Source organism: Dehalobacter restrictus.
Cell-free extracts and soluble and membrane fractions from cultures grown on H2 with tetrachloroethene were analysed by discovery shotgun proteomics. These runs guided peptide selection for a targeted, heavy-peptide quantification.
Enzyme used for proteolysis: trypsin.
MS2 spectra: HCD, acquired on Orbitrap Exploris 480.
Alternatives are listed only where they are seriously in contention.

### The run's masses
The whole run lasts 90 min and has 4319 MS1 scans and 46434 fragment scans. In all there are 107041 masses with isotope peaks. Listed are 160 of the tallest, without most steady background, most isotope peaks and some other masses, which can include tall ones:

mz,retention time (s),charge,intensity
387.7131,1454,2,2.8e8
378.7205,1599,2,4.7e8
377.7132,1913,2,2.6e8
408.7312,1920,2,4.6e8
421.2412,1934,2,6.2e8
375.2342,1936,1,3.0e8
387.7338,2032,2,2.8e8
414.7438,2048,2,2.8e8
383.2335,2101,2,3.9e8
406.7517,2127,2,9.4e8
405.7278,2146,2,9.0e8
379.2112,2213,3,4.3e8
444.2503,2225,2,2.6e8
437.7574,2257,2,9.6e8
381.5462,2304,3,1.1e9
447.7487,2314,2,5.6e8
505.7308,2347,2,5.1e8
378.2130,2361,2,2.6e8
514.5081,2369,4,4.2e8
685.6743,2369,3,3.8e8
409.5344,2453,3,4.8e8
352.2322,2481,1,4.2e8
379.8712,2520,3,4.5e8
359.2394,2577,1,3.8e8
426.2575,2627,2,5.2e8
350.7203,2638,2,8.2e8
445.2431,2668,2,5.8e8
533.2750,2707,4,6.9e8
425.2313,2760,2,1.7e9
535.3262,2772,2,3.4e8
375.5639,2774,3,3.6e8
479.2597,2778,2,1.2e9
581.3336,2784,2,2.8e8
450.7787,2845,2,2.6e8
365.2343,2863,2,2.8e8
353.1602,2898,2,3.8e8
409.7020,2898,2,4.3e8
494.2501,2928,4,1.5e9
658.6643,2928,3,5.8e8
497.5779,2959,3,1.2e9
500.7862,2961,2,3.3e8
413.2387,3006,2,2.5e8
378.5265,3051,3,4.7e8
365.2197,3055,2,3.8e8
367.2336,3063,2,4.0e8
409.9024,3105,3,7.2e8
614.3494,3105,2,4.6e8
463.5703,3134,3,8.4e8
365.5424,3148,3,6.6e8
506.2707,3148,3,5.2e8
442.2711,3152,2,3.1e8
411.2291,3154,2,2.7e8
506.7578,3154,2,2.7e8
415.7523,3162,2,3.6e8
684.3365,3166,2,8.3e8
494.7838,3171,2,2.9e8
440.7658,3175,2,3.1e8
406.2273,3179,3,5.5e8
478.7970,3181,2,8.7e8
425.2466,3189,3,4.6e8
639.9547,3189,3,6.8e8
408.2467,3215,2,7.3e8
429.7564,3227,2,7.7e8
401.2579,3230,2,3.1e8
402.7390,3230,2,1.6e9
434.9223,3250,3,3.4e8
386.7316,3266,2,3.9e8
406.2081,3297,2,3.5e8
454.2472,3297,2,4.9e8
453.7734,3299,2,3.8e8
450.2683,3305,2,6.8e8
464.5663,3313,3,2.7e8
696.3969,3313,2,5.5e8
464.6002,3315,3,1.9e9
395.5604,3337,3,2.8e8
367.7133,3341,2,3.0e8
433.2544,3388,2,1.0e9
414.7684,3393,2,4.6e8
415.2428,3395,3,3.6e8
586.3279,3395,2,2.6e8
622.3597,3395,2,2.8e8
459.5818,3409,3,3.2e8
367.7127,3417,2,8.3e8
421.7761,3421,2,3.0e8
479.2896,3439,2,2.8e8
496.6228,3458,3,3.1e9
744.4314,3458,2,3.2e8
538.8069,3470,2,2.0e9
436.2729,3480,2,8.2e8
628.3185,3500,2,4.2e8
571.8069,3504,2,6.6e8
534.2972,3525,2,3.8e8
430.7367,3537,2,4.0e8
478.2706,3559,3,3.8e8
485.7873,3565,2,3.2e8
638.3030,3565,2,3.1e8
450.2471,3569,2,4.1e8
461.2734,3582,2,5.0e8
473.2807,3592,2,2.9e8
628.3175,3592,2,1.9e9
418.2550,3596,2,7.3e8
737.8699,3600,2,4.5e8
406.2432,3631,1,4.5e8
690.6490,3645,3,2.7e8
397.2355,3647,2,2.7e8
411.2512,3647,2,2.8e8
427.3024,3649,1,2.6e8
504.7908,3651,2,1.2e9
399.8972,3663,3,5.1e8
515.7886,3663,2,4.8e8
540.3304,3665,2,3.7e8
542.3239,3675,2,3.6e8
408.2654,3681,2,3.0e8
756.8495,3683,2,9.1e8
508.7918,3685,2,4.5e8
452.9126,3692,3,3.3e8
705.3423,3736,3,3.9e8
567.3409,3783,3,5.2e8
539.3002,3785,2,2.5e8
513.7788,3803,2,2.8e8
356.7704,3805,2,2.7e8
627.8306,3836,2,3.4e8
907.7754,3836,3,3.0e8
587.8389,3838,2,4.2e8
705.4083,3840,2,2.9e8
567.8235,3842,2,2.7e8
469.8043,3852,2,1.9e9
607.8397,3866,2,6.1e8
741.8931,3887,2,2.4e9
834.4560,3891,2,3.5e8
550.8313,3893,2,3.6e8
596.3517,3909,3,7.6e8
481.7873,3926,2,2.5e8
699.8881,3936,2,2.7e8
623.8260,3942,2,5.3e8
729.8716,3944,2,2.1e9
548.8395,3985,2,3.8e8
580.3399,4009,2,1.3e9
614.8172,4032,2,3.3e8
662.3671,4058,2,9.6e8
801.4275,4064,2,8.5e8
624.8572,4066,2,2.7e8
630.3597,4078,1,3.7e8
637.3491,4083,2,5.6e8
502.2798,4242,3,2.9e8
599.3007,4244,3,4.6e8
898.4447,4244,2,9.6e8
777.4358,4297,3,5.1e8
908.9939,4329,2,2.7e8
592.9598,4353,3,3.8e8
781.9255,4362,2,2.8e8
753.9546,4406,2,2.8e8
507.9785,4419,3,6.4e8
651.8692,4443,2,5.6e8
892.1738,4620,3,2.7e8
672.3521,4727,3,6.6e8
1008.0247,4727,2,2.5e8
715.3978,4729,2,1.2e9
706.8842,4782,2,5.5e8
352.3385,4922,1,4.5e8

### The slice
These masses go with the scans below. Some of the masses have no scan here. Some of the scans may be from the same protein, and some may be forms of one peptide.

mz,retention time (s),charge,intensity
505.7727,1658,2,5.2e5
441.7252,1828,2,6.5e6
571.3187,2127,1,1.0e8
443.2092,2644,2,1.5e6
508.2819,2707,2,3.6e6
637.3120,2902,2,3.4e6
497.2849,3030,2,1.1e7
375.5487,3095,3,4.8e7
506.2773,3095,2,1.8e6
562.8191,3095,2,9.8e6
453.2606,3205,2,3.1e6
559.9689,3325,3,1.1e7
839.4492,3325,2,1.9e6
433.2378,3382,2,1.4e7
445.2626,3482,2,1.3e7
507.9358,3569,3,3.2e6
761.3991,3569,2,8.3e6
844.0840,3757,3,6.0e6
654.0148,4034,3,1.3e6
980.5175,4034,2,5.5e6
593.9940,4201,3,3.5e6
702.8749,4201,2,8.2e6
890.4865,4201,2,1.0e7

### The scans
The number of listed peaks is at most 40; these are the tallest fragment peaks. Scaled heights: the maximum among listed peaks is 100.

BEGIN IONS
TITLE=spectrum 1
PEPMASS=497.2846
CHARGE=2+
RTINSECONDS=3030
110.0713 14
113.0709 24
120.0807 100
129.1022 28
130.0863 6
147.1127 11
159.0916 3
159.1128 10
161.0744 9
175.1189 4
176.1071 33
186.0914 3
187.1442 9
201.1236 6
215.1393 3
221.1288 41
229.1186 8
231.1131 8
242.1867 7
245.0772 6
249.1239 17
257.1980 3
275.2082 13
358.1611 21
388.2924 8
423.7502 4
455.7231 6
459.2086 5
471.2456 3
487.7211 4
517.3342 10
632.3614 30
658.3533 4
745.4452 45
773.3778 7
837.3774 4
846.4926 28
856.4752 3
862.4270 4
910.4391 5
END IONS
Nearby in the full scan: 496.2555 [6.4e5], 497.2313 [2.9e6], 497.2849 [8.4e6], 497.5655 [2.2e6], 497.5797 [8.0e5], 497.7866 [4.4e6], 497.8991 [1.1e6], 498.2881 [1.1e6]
Candidate: FTIDELKK
Certainty: 99%
Source protein: Stage 0 sporulation protein A homolog (GQ588_12450, A0A857DJ66)
Explained peaks: 120.0807 [imm(F)]; 129.1022 [y1-H2O+]; 130.0863 [y1-NH3+]; 147.1127 [y1+]; 187.1442 [TI-CO internal]; 201.1236 [ID-CO internal]; 215.1393 [TI internal]; 221.1288 [a2+]; 229.1186 [ID internal]; 231.1131 [b2-H2O+]; 242.1867 [LK internal]; 245.0772 [DE internal]; 249.1239 [b2+]; 257.1980 [y2-H2O+]; 275.2082 [y2+]; 358.1611 [IDE internal]; 388.2924 [y3+]; 423.7502 [y7++]; 459.2086 [TIDE internal]; 471.2456 [IDEL internal]; 517.3342 [y4+]; 632.3614 [y5+]; 745.4452 [y6+]; 846.4926 [y7+]

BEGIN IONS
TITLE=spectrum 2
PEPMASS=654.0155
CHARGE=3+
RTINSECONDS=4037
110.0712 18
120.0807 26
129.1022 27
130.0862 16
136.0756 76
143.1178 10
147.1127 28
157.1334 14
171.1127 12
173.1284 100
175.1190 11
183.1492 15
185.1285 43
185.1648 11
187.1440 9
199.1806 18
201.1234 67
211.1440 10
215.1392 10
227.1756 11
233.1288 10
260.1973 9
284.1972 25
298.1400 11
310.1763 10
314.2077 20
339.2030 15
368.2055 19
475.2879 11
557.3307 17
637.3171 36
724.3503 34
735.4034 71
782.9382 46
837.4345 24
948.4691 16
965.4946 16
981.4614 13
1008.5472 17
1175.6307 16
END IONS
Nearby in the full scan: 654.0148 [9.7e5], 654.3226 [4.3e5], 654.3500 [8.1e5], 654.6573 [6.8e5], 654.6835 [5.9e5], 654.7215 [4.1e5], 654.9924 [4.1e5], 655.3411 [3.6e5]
Candidate: SILLDDQPLQLSPTEYK
Certainty: 99%
Source protein: Stage 0 sporulation protein A homolog (GQ588_12450, A0A857DJ66)
Explained peaks: 129.1022 [y1-H2O+]; 130.0862 [y1-NH3+]; 136.0756 [imm(Y)]; 147.1127 [y1+]; 173.1284 [a2+]; 183.1492 [PL-CO internal]; 199.1806 [IL-CO internal]; 201.1234 [b2+]; 211.1440 [PL internal]; 227.1756 [IL internal]; 310.1763 [y2+]; 314.2077 [b3+]; 339.2030 [QPL internal]; 637.3171 [y5+]; 724.3503 [y6+]; 837.4345 [y7+]; 948.4691 [y8-NH3+]; 965.4946 [y8+]; 1175.6307 [y10+]

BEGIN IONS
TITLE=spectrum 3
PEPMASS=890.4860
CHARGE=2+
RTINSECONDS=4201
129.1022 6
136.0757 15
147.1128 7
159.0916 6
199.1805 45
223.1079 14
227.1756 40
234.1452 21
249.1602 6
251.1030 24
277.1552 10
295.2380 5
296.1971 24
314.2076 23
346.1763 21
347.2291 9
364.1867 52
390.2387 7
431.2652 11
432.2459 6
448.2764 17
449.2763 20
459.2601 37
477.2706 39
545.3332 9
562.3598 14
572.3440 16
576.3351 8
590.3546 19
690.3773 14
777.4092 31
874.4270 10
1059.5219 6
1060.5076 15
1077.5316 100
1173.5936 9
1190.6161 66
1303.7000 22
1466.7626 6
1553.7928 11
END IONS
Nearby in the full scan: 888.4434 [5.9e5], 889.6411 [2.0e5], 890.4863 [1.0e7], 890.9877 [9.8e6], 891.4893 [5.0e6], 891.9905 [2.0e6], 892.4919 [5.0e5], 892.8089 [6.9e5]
Candidate: LLSYLLWNSNQTLSK
Certainty: 99%
Source protein: Stage 0 sporulation protein A homolog (GQ588_12450, A0A857DJ66)
Explained peaks: 129.1022 [y1-H2O+]; 136.0757 [imm(Y)]; 147.1128 [y1+]; 159.0916 [imm(W)]; 199.1805 [a2+]; 223.1079 [SY-CO internal]; 227.1756 [b2+]; 234.1452 [y2+]; 249.1602 [YL-CO internal]; 251.1030 [SY internal]; 277.1552 [YL internal]; 296.1971 [b3-H2O+]; 314.2076 [b3+]; 346.1763 [LSY-H2O internal]; 347.2291 [y3+]; 364.1867 [LSY internal]; 390.2387 [YLL internal]; 448.2764 [y4+]; 449.2763 [a4+]; 459.2601 [b4-H2O+]; 477.2706 [b4+]; 562.3598 [a5+]; 572.3440 [b5-H2O+]; 576.3351 [y5+]; 590.3546 [b5+]; 690.3773 [y6+]; 777.4092 [y7+]; 874.4270 [y8-NH3+]; 1059.5219 [y9-H2O+]; 1060.5076 [y9-NH3+]; 1077.5316 [y9+]; 1173.5936 [y10-NH3+]; 1190.6161 [y10+]; 1303.7000 [y11+]; 1466.7626 [y12+]; 1553.7928 [y13+]

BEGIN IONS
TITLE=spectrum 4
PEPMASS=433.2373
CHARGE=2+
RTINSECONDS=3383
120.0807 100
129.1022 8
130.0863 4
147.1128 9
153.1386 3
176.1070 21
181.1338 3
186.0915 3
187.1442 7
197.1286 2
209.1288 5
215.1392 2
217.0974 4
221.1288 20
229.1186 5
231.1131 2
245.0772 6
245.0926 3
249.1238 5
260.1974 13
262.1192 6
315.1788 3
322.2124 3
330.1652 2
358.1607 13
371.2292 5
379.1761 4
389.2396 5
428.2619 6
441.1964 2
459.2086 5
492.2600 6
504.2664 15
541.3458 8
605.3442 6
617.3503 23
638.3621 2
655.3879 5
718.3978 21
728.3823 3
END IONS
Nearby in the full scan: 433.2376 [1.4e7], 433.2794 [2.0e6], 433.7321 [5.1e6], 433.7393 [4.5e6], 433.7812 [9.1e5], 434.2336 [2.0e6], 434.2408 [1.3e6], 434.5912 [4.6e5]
Against scan 1, this peptide measures about 128.09 Da lighter. Recurring here: scan 1's b2+ and y1+. Shifted by that mass: scan 1's y3+ to 260.1974 (y2+ here), y4+ to 389.2396 (y3+ here), y5+ to 504.2664 (y4+ here), y6+ to 617.3503 (y5+ here), y7+ to 718.3978 (y6+ here).
Candidate: FTIDELK
Certainty: 98%
Source protein: Stage 0 sporulation protein A homolog (GQ588_12450, A0A857DJ66)
Explained peaks: 120.0807 [imm(F)]; 129.1022 [y1-H2O+]; 130.0863 [y1-NH3+]; 147.1128 [y1+]; 187.1442 [TI-CO internal]; 197.1286 [TI-H2O internal]; 215.1392 [TI internal]; 221.1288 [a2+]; 229.1186 [ID internal]; 231.1131 [b2-H2O+]; 245.0772 [DE internal]; 249.1238 [b2+]; 260.1974 [y2+]; 330.1652 [TID internal]; 358.1607 [IDE internal]; 371.2292 [y3-H2O+]; 389.2396 [y3+]; 459.2086 [TIDE internal]; 504.2664 [y4+]; 617.3503 [y5+]; 718.3978 [y6+]

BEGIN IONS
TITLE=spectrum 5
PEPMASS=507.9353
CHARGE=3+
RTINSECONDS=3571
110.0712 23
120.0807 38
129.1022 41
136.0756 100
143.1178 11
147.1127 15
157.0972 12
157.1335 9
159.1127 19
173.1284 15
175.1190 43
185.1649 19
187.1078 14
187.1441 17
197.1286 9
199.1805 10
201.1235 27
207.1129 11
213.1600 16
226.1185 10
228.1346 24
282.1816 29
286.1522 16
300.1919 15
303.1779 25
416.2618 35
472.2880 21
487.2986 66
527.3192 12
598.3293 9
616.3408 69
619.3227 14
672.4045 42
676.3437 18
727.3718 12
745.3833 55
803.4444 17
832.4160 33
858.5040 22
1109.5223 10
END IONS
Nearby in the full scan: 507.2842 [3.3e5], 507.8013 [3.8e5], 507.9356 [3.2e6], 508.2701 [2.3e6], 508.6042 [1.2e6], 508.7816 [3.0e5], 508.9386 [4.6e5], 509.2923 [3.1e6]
Candidate: ISVINYSEEALQR
Certainty: 99%
Source protein: Histidinol dehydrogenase (hisD, A0A857DL73)
Explained peaks: 136.0756 [imm(Y)]; 159.1127 [SV-CO internal]; 173.1284 [a2+]; 175.1190 [y1+]; 185.1649 [VI-CO internal]; 187.1078 [SV internal]; 201.1235 [b2+]; 213.1600 [VI internal]; 228.1346 [IN internal]; 282.1816 [b3-H2O+]; 286.1522 [y2-NH3+]; 300.1919 [b3+]; 303.1779 [y2+]; 416.2618 [y3+]; 487.2986 [y4+]; 527.3192 [b5+]; 598.3293 [y5-H2O+]; 616.3408 [y5+]; 727.3718 [y6-H2O+]; 745.3833 [y6+]; 832.4160 [y7+]; 1109.5223 [y9+]

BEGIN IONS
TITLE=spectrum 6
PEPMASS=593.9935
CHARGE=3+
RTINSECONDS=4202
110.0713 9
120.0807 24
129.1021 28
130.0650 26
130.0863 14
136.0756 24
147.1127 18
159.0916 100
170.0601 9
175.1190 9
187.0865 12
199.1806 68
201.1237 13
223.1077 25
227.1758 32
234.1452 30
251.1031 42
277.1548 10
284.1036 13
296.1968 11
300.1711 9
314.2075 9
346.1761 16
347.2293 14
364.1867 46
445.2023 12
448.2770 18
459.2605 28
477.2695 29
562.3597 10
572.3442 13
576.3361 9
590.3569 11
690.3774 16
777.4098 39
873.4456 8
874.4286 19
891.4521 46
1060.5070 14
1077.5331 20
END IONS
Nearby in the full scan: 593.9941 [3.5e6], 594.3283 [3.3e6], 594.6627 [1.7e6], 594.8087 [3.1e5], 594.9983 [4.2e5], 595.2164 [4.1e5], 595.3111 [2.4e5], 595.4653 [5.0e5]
Same neutral mass as scan 3, in a different charge state and at about the same time. The peaks in common include that scan's y1+, y2+, y3+, y4+, y5+, y6+, y7+ and y9+.
Candidate: LLSYLLWNSNQTLSK
Certainty: 99%
Source protein: Stage 0 sporulation protein A homolog (GQ588_12450, A0A857DJ66)
Explained peaks: 129.1021 [y1-H2O+]; 130.0863 [y1-NH3+]; 136.0756 [imm(Y)]; 147.1127 [y1+]; 159.0916 [imm(W)]; 199.1806 [a2+]; 201.1237 [LS internal]; 223.1077 [SY-CO internal]; 227.1758 [b2+]; 234.1452 [y2+]; 251.1031 [SY internal]; 277.1548 [YL internal]; 296.1968 [b3-H2O+]; 300.1711 [LW internal]; 314.2075 [b3+]; 346.1761 [LSY-H2O internal]; 347.2293 [y3+]; 364.1867 [LSY internal]; 448.2770 [y4+]; 459.2605 [b4-H2O+]; 477.2695 [b4+]; 562.3597 [a5+]; 572.3442 [b5-H2O+]; 576.3361 [y5+]; 590.3569 [b5+]; 690.3774 [y6+]; 777.4098 [y7+]; 873.4456 [y8-H2O+]; 874.4286 [y8-NH3+]; 891.4521 [y8+]; 1060.5070 [y9-NH3+]; 1077.5331 [y9+]

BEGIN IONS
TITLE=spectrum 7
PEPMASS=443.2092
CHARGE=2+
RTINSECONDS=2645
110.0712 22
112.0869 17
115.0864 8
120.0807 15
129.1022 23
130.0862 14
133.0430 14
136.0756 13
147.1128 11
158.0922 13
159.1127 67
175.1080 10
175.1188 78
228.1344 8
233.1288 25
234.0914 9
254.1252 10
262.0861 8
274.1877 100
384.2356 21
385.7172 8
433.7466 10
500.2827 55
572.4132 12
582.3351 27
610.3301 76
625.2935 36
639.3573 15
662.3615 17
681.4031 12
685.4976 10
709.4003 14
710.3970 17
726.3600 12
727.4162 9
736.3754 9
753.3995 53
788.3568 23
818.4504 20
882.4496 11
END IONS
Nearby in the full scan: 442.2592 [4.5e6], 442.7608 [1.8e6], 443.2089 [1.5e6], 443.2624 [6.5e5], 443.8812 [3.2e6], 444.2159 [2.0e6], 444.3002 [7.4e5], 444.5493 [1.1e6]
Candidate: no reliable match

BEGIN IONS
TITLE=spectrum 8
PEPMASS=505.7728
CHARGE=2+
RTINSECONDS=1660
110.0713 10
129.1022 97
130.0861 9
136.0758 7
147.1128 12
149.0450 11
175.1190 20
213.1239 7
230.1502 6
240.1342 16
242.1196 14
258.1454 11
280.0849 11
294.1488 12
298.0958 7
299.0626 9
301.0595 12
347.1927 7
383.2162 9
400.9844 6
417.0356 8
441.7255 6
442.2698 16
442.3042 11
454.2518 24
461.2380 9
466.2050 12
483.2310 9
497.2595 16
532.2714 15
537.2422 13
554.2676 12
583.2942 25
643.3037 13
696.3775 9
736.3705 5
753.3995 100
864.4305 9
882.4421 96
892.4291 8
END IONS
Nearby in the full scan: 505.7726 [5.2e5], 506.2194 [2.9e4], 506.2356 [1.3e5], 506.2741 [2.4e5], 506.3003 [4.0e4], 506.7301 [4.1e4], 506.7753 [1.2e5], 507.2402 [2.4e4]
Candidate: KEGLEAHAR
Certainty: 99%
Source protein: Histidinol dehydrogenase (hisD, A0A857DL73)
Explained peaks: 110.0713 [imm(H)]; 175.1190 [y1+]; 230.1502 [a2+]; 240.1342 [b2-H2O+]; 258.1454 [b2+]; 383.2162 [y3+]; 441.7255 [y8++]; 454.2518 [y4+]; 497.2595 [precursor-NH3++]; 583.2942 [y5+]; 696.3775 [y6+]; 736.3705 [y7-NH3+]; 753.3995 [y7+]; 864.4305 [y8-H2O+]; 882.4421 [y8+]

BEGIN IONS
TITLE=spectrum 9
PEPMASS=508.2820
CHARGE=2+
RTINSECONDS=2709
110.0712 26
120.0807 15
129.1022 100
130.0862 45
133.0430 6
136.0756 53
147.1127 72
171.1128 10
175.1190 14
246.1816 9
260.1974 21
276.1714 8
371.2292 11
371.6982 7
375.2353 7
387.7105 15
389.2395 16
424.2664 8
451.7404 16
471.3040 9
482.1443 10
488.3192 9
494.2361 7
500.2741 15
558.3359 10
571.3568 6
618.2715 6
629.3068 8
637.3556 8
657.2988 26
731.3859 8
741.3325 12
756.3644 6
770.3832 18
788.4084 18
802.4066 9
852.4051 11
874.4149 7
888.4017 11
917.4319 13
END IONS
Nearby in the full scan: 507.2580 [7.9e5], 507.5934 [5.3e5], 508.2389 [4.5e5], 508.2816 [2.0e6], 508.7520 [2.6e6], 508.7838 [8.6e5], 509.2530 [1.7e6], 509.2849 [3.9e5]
Candidate: LGAHDYLVK
Certainty: 99%
Source protein: Stage 0 sporulation protein A homolog (GQ588_12450, A0A857DJ66)
Explained peaks: 110.0712 [imm(H)]; 129.1022 [y1-H2O+]; 130.0862 [y1-NH3+]; 136.0756 [imm(Y)]; 147.1127 [y1+]; 171.1128 [b2+]; 246.1816 [y2+]; 387.7105 [y6++]; 451.7404 [y8++]; 494.2361 [b5+]; 629.3068 [a6+]; 637.3556 [y5+]; 657.2988 [b6+]; 770.3832 [b7+]

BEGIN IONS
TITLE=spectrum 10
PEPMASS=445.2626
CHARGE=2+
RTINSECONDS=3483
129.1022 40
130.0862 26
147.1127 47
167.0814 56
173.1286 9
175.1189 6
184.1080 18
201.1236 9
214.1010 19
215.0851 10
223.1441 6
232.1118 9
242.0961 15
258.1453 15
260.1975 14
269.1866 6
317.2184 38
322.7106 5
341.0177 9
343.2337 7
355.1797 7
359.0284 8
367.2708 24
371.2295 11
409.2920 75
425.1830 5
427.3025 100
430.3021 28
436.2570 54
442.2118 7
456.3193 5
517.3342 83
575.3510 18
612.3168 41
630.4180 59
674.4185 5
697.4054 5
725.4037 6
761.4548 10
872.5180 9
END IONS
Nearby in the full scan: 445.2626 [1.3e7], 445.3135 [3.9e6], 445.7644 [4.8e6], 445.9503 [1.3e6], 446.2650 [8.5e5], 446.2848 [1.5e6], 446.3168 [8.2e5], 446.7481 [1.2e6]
Candidate: QMLSLGLK
Certainty: 99%
Source protein: Stage 0 sporulation protein A homolog (GQ588_12450, A0A857DJ66)
Explained peaks: 129.1022 [y1-H2O+]; 130.0862 [y1-NH3+]; 147.1127 [y1+]; 173.1286 [LS-CO internal]; 201.1236 [LS internal]; 232.1118 [a2+]; 242.0961 [b2-H2O+]; 258.1453 [SLG internal]; 260.1975 [y2+]; 317.2184 [y3+]; 355.1797 [b3-H2O+]; 371.2295 [LSLG internal]; 430.3021 [y4+]; 436.2570 [precursor-H2O++]; 442.2118 [b4-H2O+]; 517.3342 [y5+]; 612.3168 [b6-H2O+]; 630.4180 [y6+]; 725.4037 [b7-H2O+]; 761.4548 [y7+]

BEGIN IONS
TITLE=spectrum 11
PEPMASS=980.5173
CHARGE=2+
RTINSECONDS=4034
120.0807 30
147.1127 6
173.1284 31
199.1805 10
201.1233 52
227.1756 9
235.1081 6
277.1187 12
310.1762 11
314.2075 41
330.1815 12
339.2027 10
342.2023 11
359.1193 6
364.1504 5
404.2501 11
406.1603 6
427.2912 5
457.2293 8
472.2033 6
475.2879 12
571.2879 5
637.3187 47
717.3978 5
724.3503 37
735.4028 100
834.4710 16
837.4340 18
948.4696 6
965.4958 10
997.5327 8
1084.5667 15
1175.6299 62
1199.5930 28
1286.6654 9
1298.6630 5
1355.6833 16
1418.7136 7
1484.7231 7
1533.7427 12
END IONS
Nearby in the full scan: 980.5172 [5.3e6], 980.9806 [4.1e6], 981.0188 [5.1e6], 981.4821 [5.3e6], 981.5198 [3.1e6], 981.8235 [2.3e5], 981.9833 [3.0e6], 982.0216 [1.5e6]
Same neutral mass as scan 2, at another charge and at about the same time. Recurring here: that scan's b3+, y1+, y2+, y5+, y6+, y7+, y8+ and y10+.
Candidate: SILLDDQPLQLSPTEYK
Certainty: 99%
Source protein: Stage 0 sporulation protein A homolog (GQ588_12450, A0A857DJ66)
Explained peaks: 147.1127 [y1+]; 173.1284 [a2+]; 199.1805 [IL-CO internal]; 201.1233 [b2+]; 227.1756 [IL internal]; 310.1762 [y2+]; 314.2075 [b3+]; 339.2027 [QPL internal]; 342.2023 [LLD internal]; 359.1193 [DDQ internal]; 427.2912 [b4+]; 457.2293 [LLDD internal]; 472.2033 [LDDQ internal]; 637.3187 [y5+]; 724.3503 [y6+]; 837.4340 [y7+]; 948.4696 [y8-NH3+]; 965.4958 [y8+]; 1175.6299 [y10+]; 1286.6654 [y11-NH3+]; 1418.7136 [y12+]; 1533.7427 [y13+]
Likely interfering peptide: LSFEEGVDSYVPYAGSLK [z=2] - 404.2501 [y4+]; 475.2879 [y5+]; 735.4028 [y7+]; 834.4710 [y8+]; 997.5327 [y9+]; 1084.5667 [y10+]; 1199.5930 [y11+]; 1298.6630 [y12+]; 1355.6833 [y13+]; 1484.7231 [y14+]

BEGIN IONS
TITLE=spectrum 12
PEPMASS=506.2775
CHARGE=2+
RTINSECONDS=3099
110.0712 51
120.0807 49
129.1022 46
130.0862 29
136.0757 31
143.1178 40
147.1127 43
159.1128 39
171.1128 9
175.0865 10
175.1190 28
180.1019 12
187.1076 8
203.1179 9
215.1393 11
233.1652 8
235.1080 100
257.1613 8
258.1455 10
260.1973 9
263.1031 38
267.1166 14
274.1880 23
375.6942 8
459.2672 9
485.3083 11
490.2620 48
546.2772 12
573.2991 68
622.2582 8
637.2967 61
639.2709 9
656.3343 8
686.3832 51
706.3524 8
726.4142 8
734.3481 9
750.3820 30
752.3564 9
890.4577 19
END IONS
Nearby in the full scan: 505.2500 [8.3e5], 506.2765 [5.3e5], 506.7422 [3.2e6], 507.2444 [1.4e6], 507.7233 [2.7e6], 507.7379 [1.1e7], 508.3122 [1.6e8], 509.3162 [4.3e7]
Candidate: GDLDHTIIK
Certainty: 75%
Source protein: Stage 0 sporulation protein A homolog (GQ588_12450, A0A857DJ66), if the peptide is right
Explained peaks: 110.0712 [imm(H)]; 129.1022 [y1-H2O+]; 130.0862 [y1-NH3+]; 147.1127 [y1+]; 258.1455 [a3+]; 260.1973 [y2+]; 639.2709 [b6+]; 726.4142 [y6+]; 734.3481 [b7-H2O+]; 752.3564 [b7+]

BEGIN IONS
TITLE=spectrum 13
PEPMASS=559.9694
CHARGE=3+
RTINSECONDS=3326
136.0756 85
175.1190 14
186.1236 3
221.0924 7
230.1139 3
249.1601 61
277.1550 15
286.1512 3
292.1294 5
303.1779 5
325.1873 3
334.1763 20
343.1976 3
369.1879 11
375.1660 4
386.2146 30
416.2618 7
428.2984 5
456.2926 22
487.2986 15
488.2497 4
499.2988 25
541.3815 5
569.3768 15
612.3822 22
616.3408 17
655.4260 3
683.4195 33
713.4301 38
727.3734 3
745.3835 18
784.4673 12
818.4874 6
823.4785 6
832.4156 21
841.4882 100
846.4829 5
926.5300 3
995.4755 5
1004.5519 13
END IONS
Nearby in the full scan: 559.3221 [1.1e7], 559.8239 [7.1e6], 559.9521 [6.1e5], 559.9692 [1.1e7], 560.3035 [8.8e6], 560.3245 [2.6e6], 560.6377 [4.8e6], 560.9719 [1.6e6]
Relative to scan 5, this peptide measures about 156.10 Da heavier. The peaks in common include that scan's y1+, y2+, y3+, y4+, y5+, y6+ and y7+. Moved by the same mass: that scan's b3+ to 456.2926 (b4+ here), b5+ to 683.4195 (b6+ here).
Candidate: RISVINYSEEALQR
Certainty: 99%
Source protein: Histidinol dehydrogenase (hisD, A0A857DL73)
Explained peaks: 136.0756 [imm(Y)]; 175.1190 [y1+]; 286.1512 [y2-NH3+]; 303.1779 [y2+]; 416.2618 [y3+]; 428.2984 [a4+]; 456.2926 [b4+]; 487.2986 [y4+]; 541.3815 [a5+]; 569.3768 [b5+]; 616.3408 [y5+]; 655.4260 [a6+]; 683.4195 [b6+]; 727.3734 [y6-H2O+]; 745.3835 [y6+]; 818.4874 [a7+]; 832.4156 [y7+]; 846.4829 [b7+]; 995.4755 [y8+]
Likely interfering peptide: LYGATIIPNR [z=2] - 277.1550 [b2+]; 334.1763 [b3+]; 386.2146 [y3+]; 499.2988 [y4+]; 612.3822 [y5+]; 713.4301 [y6+]; 784.4673 [y7+]; 841.4882 [y8+]; 1004.5519 [y9+]

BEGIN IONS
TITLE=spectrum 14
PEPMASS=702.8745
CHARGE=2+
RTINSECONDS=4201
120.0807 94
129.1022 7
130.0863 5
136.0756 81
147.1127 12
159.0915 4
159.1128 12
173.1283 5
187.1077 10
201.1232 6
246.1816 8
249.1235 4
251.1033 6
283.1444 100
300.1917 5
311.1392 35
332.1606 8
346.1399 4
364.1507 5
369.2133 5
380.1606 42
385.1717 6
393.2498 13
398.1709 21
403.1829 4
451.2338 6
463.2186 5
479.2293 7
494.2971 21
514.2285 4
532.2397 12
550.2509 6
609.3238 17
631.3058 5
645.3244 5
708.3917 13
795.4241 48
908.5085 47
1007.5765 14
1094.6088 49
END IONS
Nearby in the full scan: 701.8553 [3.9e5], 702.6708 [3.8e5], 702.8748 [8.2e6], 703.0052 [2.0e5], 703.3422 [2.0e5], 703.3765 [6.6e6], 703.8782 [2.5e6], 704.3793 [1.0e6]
Candidate: FYSVLSVDTFVK
Certainty: 99%
Source protein: Histidinol dehydrogenase (hisD, A0A857DL73)
Explained peaks: 120.0807 [imm(F)]; 129.1022 [y1-H2O+]; 130.0863 [y1-NH3+]; 136.0756 [imm(Y)]; 147.1127 [y1+]; 159.1128 [SV-CO internal]; 173.1283 [LS-CO internal]; 187.1077 [SV internal]; 201.1232 [LS internal]; 246.1816 [y2+]; 249.1235 [TF internal]; 251.1033 [YS internal]; 283.1444 [a2+]; 300.1917 [SVL internal]; 311.1392 [b2+]; 346.1399 [DTF-H2O internal]; 364.1507 [DTF internal]; 380.1606 [b3-H2O+]; 393.2498 [y3+]; 398.1709 [b3+]; 403.1829 [SVDT internal]; 463.2186 [VDTF internal]; 479.2293 [b4-H2O+]; 494.2971 [y4+]; 609.3238 [y5+]; 708.3917 [y6+]; 795.4241 [y7+]; 908.5085 [y8+]; 1007.5765 [y9+]; 1094.6088 [y10+]

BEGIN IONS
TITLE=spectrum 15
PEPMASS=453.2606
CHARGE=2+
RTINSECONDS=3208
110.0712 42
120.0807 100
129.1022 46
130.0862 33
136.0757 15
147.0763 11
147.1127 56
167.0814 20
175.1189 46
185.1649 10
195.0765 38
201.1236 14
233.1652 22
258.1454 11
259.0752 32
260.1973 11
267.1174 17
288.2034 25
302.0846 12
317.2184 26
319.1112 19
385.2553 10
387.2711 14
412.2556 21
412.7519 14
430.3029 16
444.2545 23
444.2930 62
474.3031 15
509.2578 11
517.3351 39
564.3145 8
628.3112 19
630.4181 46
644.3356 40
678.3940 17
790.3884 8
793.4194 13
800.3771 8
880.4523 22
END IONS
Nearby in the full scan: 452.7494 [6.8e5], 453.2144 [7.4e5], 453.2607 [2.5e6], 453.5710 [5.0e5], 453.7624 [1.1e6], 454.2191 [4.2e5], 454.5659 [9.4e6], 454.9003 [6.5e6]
Relative to scan 10, this peptide measures about 16.00 Da heavier. Recurring here: scan 10's y1+, y2+, y3+, y4+, y5+ and y6+.
Candidate: QM(ox)LSLGLK
Certainty: 99%
Source protein: Stage 0 sporulation protein A homolog (GQ588_12450, A0A857DJ66)
Explained peaks: 129.1022 [y1-H2O+]; 130.0862 [y1-NH3+]; 147.1127 [y1+]; 258.1454 [SLG internal]; 259.0752 [b2-NH3+]; 260.1973 [y2+]; 317.2184 [y3+]; 430.3029 [y4+]; 444.2545 [precursor-H2O++]; 517.3351 [y5+]; 628.3112 [b6-H2O+]; 630.4181 [y6+]

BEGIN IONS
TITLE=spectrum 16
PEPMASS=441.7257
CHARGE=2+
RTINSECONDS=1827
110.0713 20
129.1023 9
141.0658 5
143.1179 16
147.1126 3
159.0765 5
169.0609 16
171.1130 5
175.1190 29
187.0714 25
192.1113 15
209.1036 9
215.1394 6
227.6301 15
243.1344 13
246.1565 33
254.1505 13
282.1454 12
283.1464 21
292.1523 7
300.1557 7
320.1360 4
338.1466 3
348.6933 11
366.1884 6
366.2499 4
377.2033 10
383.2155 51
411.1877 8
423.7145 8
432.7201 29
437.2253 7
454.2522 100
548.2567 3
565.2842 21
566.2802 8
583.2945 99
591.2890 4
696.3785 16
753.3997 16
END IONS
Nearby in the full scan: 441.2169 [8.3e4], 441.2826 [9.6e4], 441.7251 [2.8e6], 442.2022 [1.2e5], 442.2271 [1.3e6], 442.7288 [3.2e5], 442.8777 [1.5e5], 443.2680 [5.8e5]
Against scan 8, the neutral mass is about 128.09 Da lighter. Shared peaks include that scan's y1+, y3+, y4+, y5+, y6+ and y7+.
Candidate: EGLEAHAR
Certainty: 99%
Source protein: Histidinol dehydrogenase (hisD, A0A857DL73)
Explained peaks: 110.0713 [imm(H)]; 143.1179 [GL-CO internal]; 159.0765 [a2+]; 169.0609 [b2-H2O+]; 171.1130 [GL internal]; 175.1190 [y1+]; 187.0714 [b2+]; 209.1036 [AH internal]; 215.1394 [LE-CO internal]; 227.6301 [y4++]; 243.1344 [LE internal]; 246.1565 [y2+]; 282.1454 [b3-H2O+]; 283.1464 [y5-H2O++]; 292.1523 [y5++]; 300.1557 [b3+]; 320.1360 [EAH-H2O internal]; 338.1466 [EAH internal]; 348.6933 [y6++]; 366.1884 [y3-NH3+]; 377.2033 [y7++]; 383.2155 [y3+]; 411.1877 [b4-H2O+]; 432.7201 [precursor-H2O++]; 437.2253 [y4-NH3+]; 454.2522 [y4+]; 565.2842 [y5-H2O+]; 583.2945 [y5+]; 696.3785 [y6+]; 753.3997 [y7+]

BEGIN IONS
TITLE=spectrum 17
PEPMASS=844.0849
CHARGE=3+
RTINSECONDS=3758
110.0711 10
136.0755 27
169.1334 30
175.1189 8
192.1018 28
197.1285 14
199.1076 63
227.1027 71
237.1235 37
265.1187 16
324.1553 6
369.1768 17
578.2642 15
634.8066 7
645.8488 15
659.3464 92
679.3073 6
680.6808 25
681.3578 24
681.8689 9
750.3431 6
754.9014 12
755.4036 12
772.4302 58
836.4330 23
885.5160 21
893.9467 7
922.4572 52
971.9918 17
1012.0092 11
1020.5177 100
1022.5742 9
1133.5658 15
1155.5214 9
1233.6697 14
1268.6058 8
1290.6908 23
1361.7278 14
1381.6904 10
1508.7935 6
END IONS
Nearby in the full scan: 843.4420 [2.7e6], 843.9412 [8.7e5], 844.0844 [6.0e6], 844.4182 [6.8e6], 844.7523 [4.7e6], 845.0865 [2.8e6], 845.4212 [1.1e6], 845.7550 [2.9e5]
Candidate: YTPEPVGDYFAGPNHILPTGGTAR
Certainty: 99%
Source protein: Histidinol dehydrogenase (hisD, A0A857DL73)
Explained peaks: 110.0711 [imm(H)]; 136.0755 [imm(Y)]; 169.1334 [PV-CO internal]; 175.1189 [y1+]; 197.1285 [PV internal]; 199.1076 [TP internal]; 227.1027 [PE internal]; 237.1235 [a2+]; 265.1187 [b2+]; 324.1553 [PEP internal]; 369.1768 [PVGD internal]; 645.8488 [y13++]; 659.3464 [y7+]; 679.3073 [PVGDYF internal]; 754.9014 [y15++]; 755.4036 [y8-NH3+]; 772.4302 [y8+]; 836.4330 [y16++]; 885.5160 [y9+]; 893.9467 [y17++]; 922.4572 [y18++]; 971.9918 [y19++]; 1012.0092 [y20-NH3++]; 1020.5177 [y20++]; 1022.5742 [y10+]; 1133.5658 [y22++]; 1233.6697 [y12+]; 1290.6908 [y13+]; 1361.7278 [y14+]; 1508.7935 [y15+]

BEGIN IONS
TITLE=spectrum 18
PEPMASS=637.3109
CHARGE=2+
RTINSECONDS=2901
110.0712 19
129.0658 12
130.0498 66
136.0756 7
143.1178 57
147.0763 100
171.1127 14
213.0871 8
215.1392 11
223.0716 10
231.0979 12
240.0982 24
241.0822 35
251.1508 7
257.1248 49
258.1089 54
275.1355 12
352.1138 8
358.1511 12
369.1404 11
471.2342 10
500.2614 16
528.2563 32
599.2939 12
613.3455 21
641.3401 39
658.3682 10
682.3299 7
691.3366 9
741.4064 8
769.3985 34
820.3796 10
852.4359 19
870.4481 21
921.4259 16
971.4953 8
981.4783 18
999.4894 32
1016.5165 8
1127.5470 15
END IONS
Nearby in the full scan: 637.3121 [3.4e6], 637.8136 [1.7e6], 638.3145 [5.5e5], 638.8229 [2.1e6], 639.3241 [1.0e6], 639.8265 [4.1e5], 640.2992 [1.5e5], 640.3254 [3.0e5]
Candidate: GLGYHLQTEQQ
Certainty: 99%
Source protein: Stage 0 sporulation protein A homolog (GQ588_12450, A0A857DJ66)
Explained peaks: 110.0712 [imm(H)]; 129.0658 [y1-H2O+]; 130.0498 [y1-NH3+]; 136.0756 [imm(Y)]; 143.1178 [a2+]; 147.0763 [y1+]; 171.1127 [b2+]; 213.0871 [TE-H2O internal]; 231.0979 [TE internal]; 251.1508 [HL internal]; 257.1248 [y2-H2O+]; 258.1089 [y2-NH3+]; 275.1355 [y2+]; 358.1511 [GYH internal]; 471.2342 [LGYH internal]; 500.2614 [a5+]; 528.2563 [b5+]; 613.3455 [a6+]; 641.3401 [b6+]; 741.4064 [a7+]; 769.3985 [b7+]; 852.4359 [b8-H2O+]; 870.4481 [b8+]; 971.4953 [a9+]; 981.4783 [b9-H2O+]; 999.4894 [b9+]; 1127.5470 [b10+]

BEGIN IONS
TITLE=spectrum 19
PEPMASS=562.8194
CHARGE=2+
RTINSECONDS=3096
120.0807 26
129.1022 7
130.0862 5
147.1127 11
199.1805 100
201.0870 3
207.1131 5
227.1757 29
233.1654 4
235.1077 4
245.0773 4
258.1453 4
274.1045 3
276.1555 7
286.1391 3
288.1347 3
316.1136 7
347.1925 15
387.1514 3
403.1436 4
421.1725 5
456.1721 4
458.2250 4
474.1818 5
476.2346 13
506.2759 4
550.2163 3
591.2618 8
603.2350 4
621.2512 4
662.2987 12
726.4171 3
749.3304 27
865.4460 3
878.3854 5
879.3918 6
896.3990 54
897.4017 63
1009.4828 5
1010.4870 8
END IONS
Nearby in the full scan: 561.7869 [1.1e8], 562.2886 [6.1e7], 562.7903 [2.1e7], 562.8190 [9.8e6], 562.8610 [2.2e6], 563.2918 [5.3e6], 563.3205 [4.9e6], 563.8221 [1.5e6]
Candidate: LGDLDHTIIK
Certainty: 90%
Source protein: Stage 0 sporulation protein A homolog (GQ588_12450, A0A857DJ66)
Explained peaks: 129.1022 [y1-H2O+]; 130.0862 [y1-NH3+]; 147.1127 [y1+]; 258.1453 [a3+]; 286.1391 [b3+]; 506.2759 [y9++]; 726.4171 [y6+]; 865.4460 [b8+]
Likely interfering peptide: IIFSADEAEK [z=2] - 227.1757 [b2+]; 276.1555 [y2+]; 347.1925 [y3+]; 476.2346 [y4+]; 591.2618 [y5+]; 662.2987 [y6+]; 749.3304 [y7+]; 896.3990 [y8+]; 1009.4828 [y9+]

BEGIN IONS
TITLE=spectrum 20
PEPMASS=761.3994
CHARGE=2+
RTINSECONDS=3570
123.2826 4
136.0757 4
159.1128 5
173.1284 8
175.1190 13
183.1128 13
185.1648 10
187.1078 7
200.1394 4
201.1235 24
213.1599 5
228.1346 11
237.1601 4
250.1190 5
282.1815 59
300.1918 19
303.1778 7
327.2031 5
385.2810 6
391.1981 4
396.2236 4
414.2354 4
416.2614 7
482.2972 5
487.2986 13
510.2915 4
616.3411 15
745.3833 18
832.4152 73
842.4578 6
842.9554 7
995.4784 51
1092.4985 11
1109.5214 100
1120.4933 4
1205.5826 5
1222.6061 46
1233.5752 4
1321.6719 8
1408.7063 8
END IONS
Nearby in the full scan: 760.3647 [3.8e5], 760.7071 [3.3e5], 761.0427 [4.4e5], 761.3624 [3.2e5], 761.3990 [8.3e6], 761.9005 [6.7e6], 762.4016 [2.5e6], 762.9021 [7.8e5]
The same neutral mass as scan 5, in a different charge state and at about the same time. The peaks in common include scan 5's y1+, y2+, y3+, y4+, y5+, y6+, y7+ and y9+.
Candidate: ISVINYSEEALQR
Certainty: 99%
Source protein: Histidinol dehydrogenase (hisD, A0A857DL73)
Explained peaks: 136.0757 [imm(Y)]; 159.1128 [SV-CO internal]; 173.1284 [a2+]; 175.1190 [y1+]; 183.1128 [b2-H2O+]; 185.1648 [VI-CO internal]; 187.1078 [SV internal]; 200.1394 [IN-CO internal]; 201.1235 [b2+]; 213.1599 [VI internal]; 228.1346 [IN internal]; 282.1815 [b3-H2O+]; 300.1918 [b3+]; 303.1778 [y2+]; 327.2031 [VIN internal]; 391.1981 [INY internal]; 414.2354 [SVIN internal]; 416.2614 [y3+]; 487.2986 [y4+]; 510.2915 [b5-NH3+]; 616.3411 [y5+]; 745.3833 [y6+]; 832.4152 [y7+]; 995.4784 [y8+]; 1092.4985 [y9-NH3+]; 1109.5214 [y9+]; 1205.5826 [y10-NH3+]; 1222.6061 [y10+]; 1321.6719 [y11+]; 1408.7063 [y12+]

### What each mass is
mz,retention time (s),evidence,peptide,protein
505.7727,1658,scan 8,KEGLEAHAR,hisD
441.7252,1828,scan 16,EGLEAHAR,hisD
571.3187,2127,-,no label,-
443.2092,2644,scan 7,no label,-
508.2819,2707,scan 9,LGAHDYLVK,Stage 0 sporulation protein A homolog (A0A857DJ66)
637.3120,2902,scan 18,GLGYHLQTEQQ,Stage 0 sporulation protein A homolog (A0A857DJ66)
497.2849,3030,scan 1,FTIDELKK,Stage 0 sporulation protein A homolog (A0A857DJ66)
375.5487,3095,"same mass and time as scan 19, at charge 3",LGDLDHTIIK,Stage 0 sporulation protein A homolog (A0A857DJ66)
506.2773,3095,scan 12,GDLDHTIIK (uncertain),"Stage 0 sporulation protein A homolog (A0A857DJ66), if the peptide is right"
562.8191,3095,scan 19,LGDLDHTIIK,Stage 0 sporulation protein A homolog (A0A857DJ66)
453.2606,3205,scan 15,QM(ox)LSLGLK,Stage 0 sporulation protein A homolog (A0A857DJ66)
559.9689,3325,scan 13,RISVINYSEEALQR,hisD
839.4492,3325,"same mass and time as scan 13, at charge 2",RISVINYSEEALQR,hisD
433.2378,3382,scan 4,FTIDELK,Stage 0 sporulation protein A homolog (A0A857DJ66)
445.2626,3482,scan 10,QMLSLGLK,Stage 0 sporulation protein A homolog (A0A857DJ66)
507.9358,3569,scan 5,ISVINYSEEALQR,hisD
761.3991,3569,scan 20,ISVINYSEEALQR,hisD
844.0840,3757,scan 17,YTPEPVGDYFAGPNHILPTGGTAR,hisD
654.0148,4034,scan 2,SILLDDQPLQLSPTEYK,Stage 0 sporulation protein A homolog (A0A857DJ66)
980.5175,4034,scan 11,SILLDDQPLQLSPTEYK,Stage 0 sporulation protein A homolog (A0A857DJ66)
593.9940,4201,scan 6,LLSYLLWNSNQTLSK,Stage 0 sporulation protein A homolog (A0A857DJ66)
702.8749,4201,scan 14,FYSVLSVDTFVK,hisD
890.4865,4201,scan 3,LLSYLLWNSNQTLSK,Stage 0 sporulation protein A homolog (A0A857DJ66)

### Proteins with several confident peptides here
- Scans 1, 2, 3, 4, 6, 9, 10, 11, 15, 18 and 19: 8 peptides of Stage 0 sporulation protein A homolog (GQ588_12450, A0A857DJ66). These scans cover residues 18-25, 96-104, 135-174, 204-213 and 217-227 of its 227 residues. Scan 12 may belong here too.
- Scans 5, 8, 13, 14, 16, 17 and 20: 6 peptides of Histidinol dehydrogenase (hisD, A0A857DL73). These scans cover residues 351-400 and 411-419 of its 428 residues.